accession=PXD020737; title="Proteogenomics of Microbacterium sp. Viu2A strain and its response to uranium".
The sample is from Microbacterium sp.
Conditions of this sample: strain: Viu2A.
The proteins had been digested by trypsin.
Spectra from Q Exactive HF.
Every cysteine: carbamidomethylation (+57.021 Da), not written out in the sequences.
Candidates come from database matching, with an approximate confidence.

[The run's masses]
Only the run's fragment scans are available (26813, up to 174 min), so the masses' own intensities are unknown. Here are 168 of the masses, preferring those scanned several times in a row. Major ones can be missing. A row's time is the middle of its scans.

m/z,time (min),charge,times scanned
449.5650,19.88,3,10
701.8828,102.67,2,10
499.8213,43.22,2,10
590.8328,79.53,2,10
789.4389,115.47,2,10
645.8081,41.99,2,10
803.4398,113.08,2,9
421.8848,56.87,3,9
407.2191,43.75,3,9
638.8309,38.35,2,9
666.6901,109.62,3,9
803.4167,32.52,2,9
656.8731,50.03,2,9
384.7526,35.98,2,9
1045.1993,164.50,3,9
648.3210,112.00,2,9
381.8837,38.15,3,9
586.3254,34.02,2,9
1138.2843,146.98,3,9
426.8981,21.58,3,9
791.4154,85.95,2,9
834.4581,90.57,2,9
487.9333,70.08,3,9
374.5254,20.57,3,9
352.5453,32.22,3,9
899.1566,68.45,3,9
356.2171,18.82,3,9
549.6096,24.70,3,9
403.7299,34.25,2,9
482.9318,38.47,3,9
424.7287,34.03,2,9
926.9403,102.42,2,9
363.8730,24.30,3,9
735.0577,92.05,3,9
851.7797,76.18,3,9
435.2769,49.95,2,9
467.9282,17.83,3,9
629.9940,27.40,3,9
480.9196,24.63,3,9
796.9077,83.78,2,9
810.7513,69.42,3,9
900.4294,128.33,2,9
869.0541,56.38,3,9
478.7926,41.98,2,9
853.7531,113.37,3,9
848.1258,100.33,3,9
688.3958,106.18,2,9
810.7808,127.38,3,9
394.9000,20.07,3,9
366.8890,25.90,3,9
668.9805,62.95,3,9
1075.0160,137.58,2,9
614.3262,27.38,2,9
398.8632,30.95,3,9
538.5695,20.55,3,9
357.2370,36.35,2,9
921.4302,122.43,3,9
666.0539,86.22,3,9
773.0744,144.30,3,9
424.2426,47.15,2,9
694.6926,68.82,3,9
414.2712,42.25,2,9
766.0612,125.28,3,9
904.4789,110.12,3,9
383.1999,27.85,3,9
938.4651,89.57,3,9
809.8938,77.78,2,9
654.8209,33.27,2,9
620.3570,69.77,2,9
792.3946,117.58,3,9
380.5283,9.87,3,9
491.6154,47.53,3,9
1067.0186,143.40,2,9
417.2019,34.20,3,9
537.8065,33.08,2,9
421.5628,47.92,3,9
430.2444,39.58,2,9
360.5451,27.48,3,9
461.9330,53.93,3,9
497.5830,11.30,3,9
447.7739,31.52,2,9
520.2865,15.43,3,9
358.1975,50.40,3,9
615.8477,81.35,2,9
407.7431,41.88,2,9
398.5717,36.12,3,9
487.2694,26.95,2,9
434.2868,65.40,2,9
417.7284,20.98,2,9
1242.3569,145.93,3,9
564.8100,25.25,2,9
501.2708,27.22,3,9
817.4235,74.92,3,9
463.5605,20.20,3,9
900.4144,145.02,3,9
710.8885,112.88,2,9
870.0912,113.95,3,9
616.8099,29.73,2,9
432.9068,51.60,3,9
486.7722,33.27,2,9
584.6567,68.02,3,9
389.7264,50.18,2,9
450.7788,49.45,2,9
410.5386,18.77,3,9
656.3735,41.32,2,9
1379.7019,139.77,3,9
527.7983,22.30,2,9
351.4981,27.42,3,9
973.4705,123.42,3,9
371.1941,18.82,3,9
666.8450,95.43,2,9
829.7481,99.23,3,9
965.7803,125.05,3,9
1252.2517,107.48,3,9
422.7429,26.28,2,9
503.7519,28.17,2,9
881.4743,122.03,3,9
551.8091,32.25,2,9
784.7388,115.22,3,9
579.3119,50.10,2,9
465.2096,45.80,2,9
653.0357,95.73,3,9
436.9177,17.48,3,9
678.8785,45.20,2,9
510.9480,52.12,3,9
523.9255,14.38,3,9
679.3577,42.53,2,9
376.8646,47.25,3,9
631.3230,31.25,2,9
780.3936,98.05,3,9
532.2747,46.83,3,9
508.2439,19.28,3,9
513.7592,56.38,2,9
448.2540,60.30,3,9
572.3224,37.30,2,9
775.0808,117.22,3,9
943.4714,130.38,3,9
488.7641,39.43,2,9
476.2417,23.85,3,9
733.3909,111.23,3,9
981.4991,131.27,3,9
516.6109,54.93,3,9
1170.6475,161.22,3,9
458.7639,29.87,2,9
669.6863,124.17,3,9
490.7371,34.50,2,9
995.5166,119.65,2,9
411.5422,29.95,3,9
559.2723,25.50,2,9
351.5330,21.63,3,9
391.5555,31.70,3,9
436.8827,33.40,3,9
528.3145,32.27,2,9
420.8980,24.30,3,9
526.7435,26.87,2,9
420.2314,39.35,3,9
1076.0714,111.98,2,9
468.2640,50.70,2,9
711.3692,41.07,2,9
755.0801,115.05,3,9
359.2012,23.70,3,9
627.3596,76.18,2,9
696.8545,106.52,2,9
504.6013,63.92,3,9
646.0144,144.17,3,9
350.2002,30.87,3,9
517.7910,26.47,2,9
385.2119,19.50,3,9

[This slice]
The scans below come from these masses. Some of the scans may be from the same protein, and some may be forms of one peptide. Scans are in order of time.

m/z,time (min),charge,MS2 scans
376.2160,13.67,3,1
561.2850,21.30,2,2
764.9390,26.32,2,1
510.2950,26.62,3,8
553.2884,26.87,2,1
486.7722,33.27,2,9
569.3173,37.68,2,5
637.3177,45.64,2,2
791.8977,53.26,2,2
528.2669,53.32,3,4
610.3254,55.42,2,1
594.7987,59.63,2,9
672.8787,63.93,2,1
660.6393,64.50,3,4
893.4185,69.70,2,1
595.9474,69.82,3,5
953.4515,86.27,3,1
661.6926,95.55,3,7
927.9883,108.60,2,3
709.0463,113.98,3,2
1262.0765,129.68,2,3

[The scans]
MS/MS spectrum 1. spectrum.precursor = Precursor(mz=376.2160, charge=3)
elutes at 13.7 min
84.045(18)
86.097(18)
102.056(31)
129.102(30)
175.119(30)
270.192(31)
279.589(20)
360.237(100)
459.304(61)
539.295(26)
Plausible peptides:
#1 RIPDGEVGKR (near certain, 99%)
Protein: Uncharacterized protein (NMQ05_15635, A0ACD4B4L3, Microbacterium maritypicum)
Annotated peaks: imm(E-H2O) (84.045) | imm(L/I) (86.097) | imm(E) (102.056) | y1 (175.119) | b2 (270.192) | y3 (360.237) | y4 (459.304) | b5 (539.295)

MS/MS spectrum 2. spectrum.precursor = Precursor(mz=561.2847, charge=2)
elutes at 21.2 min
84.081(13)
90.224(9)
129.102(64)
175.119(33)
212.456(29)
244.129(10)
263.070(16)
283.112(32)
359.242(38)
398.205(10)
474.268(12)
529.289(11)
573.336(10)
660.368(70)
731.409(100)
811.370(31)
Plausible peptides:
#1 M[Oxidation]DKASVDLAR (near certain, 99%)
Protein: Type 1 glutamine amidotransferase (NMQ05_13820, A0ACD4B430, Microbacterium maritypicum)
Annotated peaks: imm(K-NH3) (84.081) | y1 (175.119) | DK internal (244.129) | b2 (263.070) | y3 (359.242) | b4-CH4SO (398.205) | y4 (474.268) | p-CH4SO^2 (529.289) | y5 (573.336) | y6 (660.368) | y7 (731.409)

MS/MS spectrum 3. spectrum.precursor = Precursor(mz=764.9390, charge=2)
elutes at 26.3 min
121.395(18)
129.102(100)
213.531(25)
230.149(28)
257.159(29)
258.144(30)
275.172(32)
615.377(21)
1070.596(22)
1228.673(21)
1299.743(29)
Plausible peptides:
#1 TKADQEKLGVAIQK (very likely, 90%)
Protein: Elongation factor G (fusA, A0A4Y4B0X9, Microbacterium maritypicum)
Annotated peaks: y1-H2O (129.102) | b2 (230.149) | y2-H2O (257.159) | y2-NH3 (258.144) | y2 (275.172) | y6 (615.377) | b10 (1070.596) | y11 (1228.673) | y12 (1299.743)

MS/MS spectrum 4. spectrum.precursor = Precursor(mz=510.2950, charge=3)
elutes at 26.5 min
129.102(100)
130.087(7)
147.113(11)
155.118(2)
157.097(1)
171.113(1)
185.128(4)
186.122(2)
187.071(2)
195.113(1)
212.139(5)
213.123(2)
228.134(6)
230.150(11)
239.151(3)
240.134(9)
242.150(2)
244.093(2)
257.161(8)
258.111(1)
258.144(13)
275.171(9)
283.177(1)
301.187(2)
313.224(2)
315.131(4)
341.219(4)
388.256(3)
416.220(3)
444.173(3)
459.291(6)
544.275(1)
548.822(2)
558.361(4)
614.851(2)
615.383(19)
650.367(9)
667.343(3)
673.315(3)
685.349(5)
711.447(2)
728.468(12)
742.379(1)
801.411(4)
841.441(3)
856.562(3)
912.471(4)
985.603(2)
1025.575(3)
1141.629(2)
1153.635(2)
Same neutral mass as scan 3, in a different charge state and at about the same time. Shared peaks include that scan's b2, y2 and y6.
Plausible peptides:
#1 TKADQEKLGVAIQK (near certain, 99%)
Protein: Elongation factor G (fusA, A0A4Y4B0X9, Microbacterium maritypicum)
Annotated peaks: y1-H2O (129.102) | y1-NH3 (130.087) | y1 (147.113) | GV internal (157.097) | LG internal (171.113) | AI internal (185.128) | AD internal (187.071) | b2-H2O (212.139) | b2-NH3 (213.123) | GVA internal (228.134) | b2 (230.150) | IQ internal (242.150) | DQ internal (244.093) | y2-H2O (257.161) | y2-NH3 (258.144) | y2 (275.171) | b3-H2O (283.177) | b3 (301.187) | ADQ internal (315.131) | LGVA internal (341.219) | y3 (388.256) | ADQE internal (444.173) | y4 (459.291) | b5 (544.275) | y10-NH3^2 (548.822) | y5 (558.361) | y11^2 (614.851) | y6 (615.383) | y12^2 (650.367) | b6 (673.315) | y7-NH3 (711.447) | y7 (728.468) | b7 (801.411) | y8 (856.562) | y9 (985.603) | b11 (1141.629)

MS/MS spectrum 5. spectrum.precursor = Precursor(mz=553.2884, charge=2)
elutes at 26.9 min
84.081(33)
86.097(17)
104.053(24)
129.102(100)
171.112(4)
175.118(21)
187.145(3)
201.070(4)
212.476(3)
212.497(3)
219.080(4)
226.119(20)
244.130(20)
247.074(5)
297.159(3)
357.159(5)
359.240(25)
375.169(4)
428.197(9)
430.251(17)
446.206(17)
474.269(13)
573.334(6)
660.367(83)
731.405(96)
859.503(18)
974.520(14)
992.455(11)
Relative to scan 2, this peptide measures about 15.99 Da lighter. Shared peaks include that scan's y1, y3, y4, y5, y6 and y7. Shifted by that mass: that scan's b2 to 247.074.
Plausible peptides:
#1 MDKASVDLAR (near certain, 99%)
Protein: Type 1 glutamine amidotransferase (NMQ05_13820, A0ACD4B430, Microbacterium maritypicum)
Annotated peaks: imm(K-NH3) (84.081) | imm(L/I) (86.097) | imm(M) (104.053) | y1 (175.118) | a2 (219.080) | DK internal (244.130) | b2 (247.074) | b3-H2O (357.159) | y3 (359.240) | b3 (375.169) | b4-H2O (428.197) | y8^2 (430.251) | b4 (446.206) | y4 (474.269) | y5 (573.334) | y6 (660.367) | y7 (731.405) | y8 (859.503) | y9 (974.520)

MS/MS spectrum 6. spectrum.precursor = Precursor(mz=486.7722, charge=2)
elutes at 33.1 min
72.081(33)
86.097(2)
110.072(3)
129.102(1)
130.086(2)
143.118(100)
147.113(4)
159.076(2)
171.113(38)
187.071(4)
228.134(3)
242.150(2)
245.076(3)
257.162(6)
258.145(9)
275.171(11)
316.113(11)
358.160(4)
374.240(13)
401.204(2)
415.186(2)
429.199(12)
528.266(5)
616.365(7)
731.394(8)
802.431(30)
Plausible peptides:
#1 AVADEIVQK (near certain, 99%)
Protein: Elongation factor G (fusA, A0A4Y4B0X9, Microbacterium maritypicum)
Annotated peaks: imm(V) (72.081) | imm(L/I) (86.097) | y1-H2O (129.102) | y1-NH3 (130.086) | a2 (143.118) | y1 (147.113) | AD-CO internal (159.076) | b2 (171.113) | AD internal (187.071) | VQ internal (228.134) | b3 (242.150) | DE internal (245.076) | y2-H2O (257.162) | y2-NH3 (258.145) | y2 (275.171) | ADE internal (316.113) | DEI internal (358.160) | y3 (374.240) | ADEI internal (429.199) | y5 (616.365) | y6 (731.394) | y7 (802.431)

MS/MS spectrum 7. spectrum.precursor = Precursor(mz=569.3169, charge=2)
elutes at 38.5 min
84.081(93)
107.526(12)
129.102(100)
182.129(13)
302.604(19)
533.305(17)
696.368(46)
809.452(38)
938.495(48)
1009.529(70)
Plausible peptides:
#1 KAELYALSSR (near certain, 99%)
Protein: Phenylacetic acid degradation bifunctional protein PaaZ (paaZ, A0AAD3X1Q4, Microbacterium maritypicum)
Annotated peaks: imm(K-NH3) (84.081) | b2-H2O (182.129) | y5 (533.305) | y6 (696.368) | y7 (809.452) | y8 (938.495) | y9 (1009.529)

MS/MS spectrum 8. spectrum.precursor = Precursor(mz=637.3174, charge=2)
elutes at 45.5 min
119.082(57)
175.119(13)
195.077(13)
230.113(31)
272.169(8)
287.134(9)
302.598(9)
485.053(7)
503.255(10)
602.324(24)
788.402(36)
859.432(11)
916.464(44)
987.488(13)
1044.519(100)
Plausible peptides:
#1 TQGAGAWVEQAR (near certain, 99%)
Protein: DivIVA domain-containing protein (PWF71_08850, A0AAJ5V8V8, Microbacterium maritypicum)
Annotated peaks: y1 (175.119) | b2 (230.113) | b3 (287.134) | y4 (503.255) | y5 (602.324) | y6 (788.402) | y7 (859.432) | y8 (916.464) | y9 (987.488) | y10 (1044.519)

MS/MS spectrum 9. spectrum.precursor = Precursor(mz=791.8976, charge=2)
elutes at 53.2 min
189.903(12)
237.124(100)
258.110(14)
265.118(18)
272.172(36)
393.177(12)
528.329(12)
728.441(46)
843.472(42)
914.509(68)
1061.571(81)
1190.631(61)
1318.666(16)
Plausible peptides:
#1 TYQEFADSLQKPR (near certain, 99%)
Protein: 6-phosphogluconate dehydrogenase, decarboxylating (gnd, A0A4Y4B400, Microbacterium maritypicum)
Annotated peaks: a2 (237.124) | QE internal (258.110) | b2 (265.118) | y2 (272.172) | b3 (393.177) | y4 (528.329) | y6 (728.441) | y7 (843.472) | y8 (914.509) | y9 (1061.571) | y10 (1190.631) | y11 (1318.666)

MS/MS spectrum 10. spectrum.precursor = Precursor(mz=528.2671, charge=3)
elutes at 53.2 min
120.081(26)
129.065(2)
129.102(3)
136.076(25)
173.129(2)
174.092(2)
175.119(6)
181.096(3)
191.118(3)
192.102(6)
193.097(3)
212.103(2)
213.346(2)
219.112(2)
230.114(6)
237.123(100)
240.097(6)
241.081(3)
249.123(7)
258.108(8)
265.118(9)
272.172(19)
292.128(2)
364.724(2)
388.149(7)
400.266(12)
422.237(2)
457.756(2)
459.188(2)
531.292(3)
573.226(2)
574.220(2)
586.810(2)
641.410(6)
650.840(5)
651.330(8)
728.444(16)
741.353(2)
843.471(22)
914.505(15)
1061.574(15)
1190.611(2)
Same neutral mass as scan 9, at another charge and at about the same time. Shared peaks include scan 9's b2, y2, y6, y7, y8, y9 and y10.
Plausible peptides:
#1 TYQEFADSLQKPR (near certain, 99%)
Protein: 6-phosphogluconate dehydrogenase, decarboxylating (gnd, A0A4Y4B400, Microbacterium maritypicum)
Annotated peaks: imm(F) (120.081) | imm(Y) (136.076) | y1 (175.119) | FA-CO internal (191.118) | FA internal (219.112) | QE-CO internal (230.114) | a2 (237.123) | QE-H2O internal (240.097) | QE internal (258.108) | b2 (265.118) | y2 (272.172) | YQ internal (292.128) | y6^2 (364.724) | y3 (400.266) | y7^2 (422.237) | y8^2 (457.756) | y9^2 (531.292) | y10-H2O^2 (586.810) | y5 (641.410) | y11-H2O^2 (650.840) | y11-NH3^2 (651.330) | y6 (728.444) | y7 (843.471) | y8 (914.505) | y9 (1061.574) | y10 (1190.611)

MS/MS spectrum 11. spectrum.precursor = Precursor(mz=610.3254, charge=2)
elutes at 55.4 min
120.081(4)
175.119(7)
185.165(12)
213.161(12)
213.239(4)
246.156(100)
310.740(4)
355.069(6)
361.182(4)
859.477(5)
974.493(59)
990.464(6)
Plausible peptides:
#1 VLFLDRDDAR (very likely, 90%)
Protein: Phenylacetic acid degradation bifunctional protein PaaZ (paaZ, A0AAD3X1Q4, Microbacterium maritypicum)
Annotated peaks: imm(F) (120.081) | y1 (175.119) | a2 (185.165) | b2 (213.161) | y2 (246.156) | y3 (361.182) | b7 (859.477) | b8 (974.493) | y8-NH3 (990.464)

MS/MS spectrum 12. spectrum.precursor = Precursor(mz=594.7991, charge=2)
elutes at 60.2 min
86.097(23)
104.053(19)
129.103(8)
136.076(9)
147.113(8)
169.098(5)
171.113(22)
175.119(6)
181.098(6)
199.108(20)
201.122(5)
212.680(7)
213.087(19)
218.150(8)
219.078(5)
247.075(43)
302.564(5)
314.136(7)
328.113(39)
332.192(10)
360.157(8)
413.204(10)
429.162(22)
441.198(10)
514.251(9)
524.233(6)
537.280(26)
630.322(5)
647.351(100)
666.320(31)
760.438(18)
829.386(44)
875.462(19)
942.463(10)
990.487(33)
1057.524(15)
Plausible peptides:
#1 TPDDLPAFNAK (near certain, 99%)
Protein: Type 1 glutamine amidotransferase (NMQ05_13820, A0ACD4B430, Microbacterium maritypicum)
Annotated peaks: imm(L/I) (86.097) | y1-H2O (129.103) | y1 (147.113) | PA internal (169.098) | a2 (171.113) | b2-H2O (181.098) | b2 (199.108) | y2-NH3 (201.122) | PD internal (213.087) | y2 (218.150) | b3 (314.136) | PDD internal (328.113) | y3 (332.192) | b4 (429.162) | PDDL internal (441.198) | b5-H2O (524.233) | y6-NH3 (630.322) | y6 (647.351) | y7 (760.438) | y8 (875.462) | y9 (990.487)

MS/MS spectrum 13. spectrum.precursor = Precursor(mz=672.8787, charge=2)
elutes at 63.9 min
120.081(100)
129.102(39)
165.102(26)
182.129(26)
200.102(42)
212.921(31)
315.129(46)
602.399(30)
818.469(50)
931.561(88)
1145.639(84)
Plausible peptides:
#1 AQDVLTDLSKVR (very likely, 90%)
Protein: Elongation factor G (fusA, A0A4Y4B0X9, Microbacterium maritypicum)
Annotated peaks: b2 (200.102) | b3 (315.129) | y5 (602.399) | y7 (818.469) | y8 (931.561) | y10 (1145.639)

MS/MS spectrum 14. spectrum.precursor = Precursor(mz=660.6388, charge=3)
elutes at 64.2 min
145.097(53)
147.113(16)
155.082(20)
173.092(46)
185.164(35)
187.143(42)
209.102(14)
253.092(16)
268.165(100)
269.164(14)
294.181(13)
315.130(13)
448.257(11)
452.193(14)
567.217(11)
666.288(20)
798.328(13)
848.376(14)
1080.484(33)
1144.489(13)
Plausible peptides:
#1 ATIVDGAAHDVDSSEM[Oxidation]AFK (very likely, 90%)
Protein: Elongation factor G (fusA, A0A4Y4B0X9, Microbacterium maritypicum)
Annotated peaks: a2 (145.097) | y1 (147.113) | b2-H2O (155.082) | b2 (173.092) | AH internal (209.102) | HD internal (253.092) | b3-H2O (268.165) | y2 (294.181) | DGAA internal (315.130) | y4-CH4SO (448.257) | y15^2 (798.328) | y10-CH4SO (1080.484) | y10 (1144.489)

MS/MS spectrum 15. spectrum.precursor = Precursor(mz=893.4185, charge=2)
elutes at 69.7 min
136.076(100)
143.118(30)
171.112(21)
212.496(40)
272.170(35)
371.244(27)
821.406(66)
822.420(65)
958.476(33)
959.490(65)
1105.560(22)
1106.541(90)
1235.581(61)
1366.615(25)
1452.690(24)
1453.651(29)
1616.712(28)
Plausible peptides:
#1 AVYSMEFHSYAEVPR (very likely, 90%)
Protein: Elongation factor G (fusA, A0A4Y4B0X9, Microbacterium maritypicum)
Annotated peaks: imm(Y) (136.076) | a2 (143.118) | b2 (171.112) | y2 (272.170) | y3 (371.244) | y7 (821.406) | y8 (958.476) | y9 (1105.560)

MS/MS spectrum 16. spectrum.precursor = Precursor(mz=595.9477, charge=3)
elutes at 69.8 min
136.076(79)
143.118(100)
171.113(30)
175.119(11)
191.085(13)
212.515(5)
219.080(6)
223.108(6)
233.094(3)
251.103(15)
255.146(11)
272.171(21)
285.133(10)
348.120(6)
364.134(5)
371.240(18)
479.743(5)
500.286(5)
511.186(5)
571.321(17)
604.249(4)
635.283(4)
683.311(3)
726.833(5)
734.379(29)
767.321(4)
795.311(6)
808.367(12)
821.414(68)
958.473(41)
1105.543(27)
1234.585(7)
The same neutral mass as scan 15, at another charge and at about the same time. Recurring here: that scan's b2, y2, y3, y7, y8 and y9.
Plausible peptides:
#1 AVYSMEFHSYAEVPR (near certain, 99%)
Protein: Elongation factor G (fusA, A0A4Y4B0X9, Microbacterium maritypicum)
Annotated peaks: imm(Y) (136.076) | a2 (143.118) | b2 (171.113) | y1 (175.119) | SM-CO internal (191.085) | SM internal (219.080) | YS-CO internal (223.108) | YS-H2O internal (233.094) | YS internal (251.103) | y2-NH3 (255.146) | y2 (272.171) | FH internal (285.133) | SME internal (348.120) | y3 (371.240) | y8^2 (479.743) | y4 (500.286) | YSME internal (511.186) | y5 (571.321) | y11^2 (683.311) | y12^2 (726.833) | y6 (734.379) | y13^2 (808.367) | y7 (821.414) | y8 (958.473) | y9 (1105.543) | y10 (1234.585)

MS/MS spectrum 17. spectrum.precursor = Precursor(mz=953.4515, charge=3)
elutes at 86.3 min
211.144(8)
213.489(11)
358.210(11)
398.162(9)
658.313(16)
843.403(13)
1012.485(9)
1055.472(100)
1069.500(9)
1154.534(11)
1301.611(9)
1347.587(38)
Plausible peptides:
#1 LAHAATGEGGFGYDPIFVPDGQPAGEER (very likely, 90%)
Protein: dITP/XTP pyrophosphatase (rdgB, A0AAD3ZYR1, Microbacterium maritypicum)
Annotated peaks: PI internal (211.144) | PIF internal (358.210) | y6 (658.313) | y8 (843.403) | b11 (1012.485) | y10 (1055.472) | b12 (1069.500) | y11 (1154.534) | y12 (1301.611) | b14 (1347.587)

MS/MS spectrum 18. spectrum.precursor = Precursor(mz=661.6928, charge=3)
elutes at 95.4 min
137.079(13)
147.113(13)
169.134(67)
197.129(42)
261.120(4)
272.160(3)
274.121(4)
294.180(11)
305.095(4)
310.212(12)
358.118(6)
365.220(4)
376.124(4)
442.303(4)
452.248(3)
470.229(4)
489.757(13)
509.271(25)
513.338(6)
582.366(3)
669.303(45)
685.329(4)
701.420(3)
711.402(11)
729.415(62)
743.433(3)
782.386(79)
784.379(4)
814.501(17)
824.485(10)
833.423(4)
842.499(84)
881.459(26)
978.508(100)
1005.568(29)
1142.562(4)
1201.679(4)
Plausible peptides:
#1 KLTVASEIYPVLCGSAFK (near certain, 99%)
Protein: Elongation factor G (fusA, A0A4Y4B0X9, Microbacterium maritypicum)
Annotated peaks: y1 (147.113) | PV-CO internal (169.134) | PV internal (197.129) | TVA internal (272.160) | LC internal (274.121) | y2 (294.180) | PVL internal (310.212) | y3 (365.220) | b4 (442.303) | y4 (452.248) | y9^2 (489.757) | y5 (509.271) | b5 (513.338) | b6-H2O (582.366) | y6 (669.303) | a7 (701.420) | b7-H2O (711.402) | b7 (729.415) | y7 (782.386) | a8 (814.501) | b8-H2O (824.485) | b8 (842.499) | y8 (881.459) | y9 (978.508) | b9 (1005.568) | b11 (1201.679)

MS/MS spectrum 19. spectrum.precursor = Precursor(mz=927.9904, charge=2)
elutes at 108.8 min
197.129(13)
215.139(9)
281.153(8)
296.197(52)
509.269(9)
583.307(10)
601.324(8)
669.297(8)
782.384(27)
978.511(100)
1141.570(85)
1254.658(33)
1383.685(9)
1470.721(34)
Against scan 18, this peptide measures about 128.09 Da lighter. Recurring here: that scan's y5, y6, y7 and y9. Moved by the same mass: scan 18's b7 to 601.324 (b6 here).
Plausible peptides:
#1 LTVASEIYPVLCGSAFK (near certain, 99%)
Protein: Elongation factor G (fusA, A0A4Y4B0X9, Microbacterium maritypicum)
Annotated peaks: b2-H2O (197.129) | b2 (215.139) | b3-H2O (296.197) | y5 (509.269) | b6-H2O (583.307) | b6 (601.324) | y6 (669.297) | y7 (782.384) | y9 (978.511) | y10 (1141.570) | y11 (1254.658) | y12 (1383.685) | y13 (1470.721)

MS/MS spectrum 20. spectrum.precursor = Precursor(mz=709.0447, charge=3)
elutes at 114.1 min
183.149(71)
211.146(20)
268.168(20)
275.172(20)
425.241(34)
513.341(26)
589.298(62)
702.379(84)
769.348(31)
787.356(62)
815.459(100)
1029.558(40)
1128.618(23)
Plausible peptides:
#1 QVDASTGQPLVDVILDQAGAK (very likely, 90%)
Protein: 6-phosphogluconate dehydrogenase, decarboxylating (gnd, A0A4Y4B400, Microbacterium maritypicum)
Annotated peaks: PL-CO internal (183.149) | PL internal (211.146) | y3 (275.172) | PLVD internal (425.241) | y6 (589.298) | y7 (702.379) | b8-H2O (769.348) | b8 (787.356) | y8 (815.459) | y10 (1029.558) | y11 (1128.618)

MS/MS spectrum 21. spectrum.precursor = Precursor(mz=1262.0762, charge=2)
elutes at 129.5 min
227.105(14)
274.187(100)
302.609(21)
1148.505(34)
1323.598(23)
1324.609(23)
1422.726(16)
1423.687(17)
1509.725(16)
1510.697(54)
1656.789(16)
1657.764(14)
Plausible peptides:
#1 DLPGPEEEFSVEDTEAFIEDVR (toss-up, 60%)
Protein: 6-phosphogluconate dehydrogenase, decarboxylating (gnd, A0A4Y4B400, Microbacterium maritypicum), if the peptide is right
Annotated peaks: PE internal (227.105) | y2 (274.187) | y11 (1323.598) | y11 13C (1324.609) | y13 (1509.725) | y14 (1656.789)

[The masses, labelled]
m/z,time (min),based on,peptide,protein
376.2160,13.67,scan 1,RIPDGEVGKR,Uncharacterized protein (A0ACD4B4L3)
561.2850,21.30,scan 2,M[Oxidation]DKASVDLAR,Type 1 glutamine amidotransferase (A0ACD4B430)
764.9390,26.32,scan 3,TKADQEKLGVAIQK,fusA
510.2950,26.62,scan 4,TKADQEKLGVAIQK,fusA
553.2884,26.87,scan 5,MDKASVDLAR,Type 1 glutamine amidotransferase (A0ACD4B430)
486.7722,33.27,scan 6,AVADEIVQK,fusA
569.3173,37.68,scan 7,KAELYALSSR,paaZ
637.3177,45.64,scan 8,TQGAGAWVEQAR,DivIVA domain-containing protein (A0AAJ5V8V8)
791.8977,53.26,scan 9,TYQEFADSLQKPR,gnd
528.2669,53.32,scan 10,TYQEFADSLQKPR,gnd
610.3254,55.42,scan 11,VLFLDRDDAR,paaZ
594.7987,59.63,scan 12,TPDDLPAFNAK,Type 1 glutamine amidotransferase (A0ACD4B430)
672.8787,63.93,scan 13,AQDVLTDLSKVR,fusA
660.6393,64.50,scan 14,ATIVDGAAHDVDSSEM[Oxidation]AFK,fusA
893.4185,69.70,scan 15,AVYSMEFHSYAEVPR,fusA
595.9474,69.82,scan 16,AVYSMEFHSYAEVPR,fusA
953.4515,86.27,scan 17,LAHAATGEGGFGYDPIFVPDGQPAGEER,rdgB
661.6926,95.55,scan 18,KLTVASEIYPVLCGSAFK,fusA
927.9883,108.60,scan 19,LTVASEIYPVLCGSAFK,fusA
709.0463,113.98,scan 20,QVDASTGQPLVDVILDQAGAK,gnd
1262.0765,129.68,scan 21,DLPGPEEEFSVEDTEAFIEDVR (uncertain),"gnd, if the peptide is right"

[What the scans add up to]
- Scans 2, 5 and 12: 2 peptides of Type 1 glutamine amidotransferase (NMQ05_13820, A0ACD4B430, Microbacterium maritypicum). These scans cover residues 84-93 and 156-166 of its 181 residues.
- Scans 3, 4, 6, 13, 14, 15, 16, 18 and 19: 7 peptides of Elongation factor G (fusA, A0A4Y4B0X9, Microbacterium maritypicum). These scans cover residues 2-13, 254-271, 424-437, 575-593 and 677-700 of its 704 residues.
- Scans 7 and 11: 2 peptides of Phenylacetic acid degradation bifunctional protein PaaZ (paaZ, A0AAD3X1Q4, Microbacterium maritypicum). These scans cover residues 82-91 and 463-472 of its 693 residues.
- Scans 9, 10 and 20: 2 peptides of 6-phosphogluconate dehydrogenase, decarboxylating (gnd, A0A4Y4B400, Microbacterium maritypicum). These scans cover residues 59-71 and 243-263 of its 482 residues. Scan 21 may belong here too.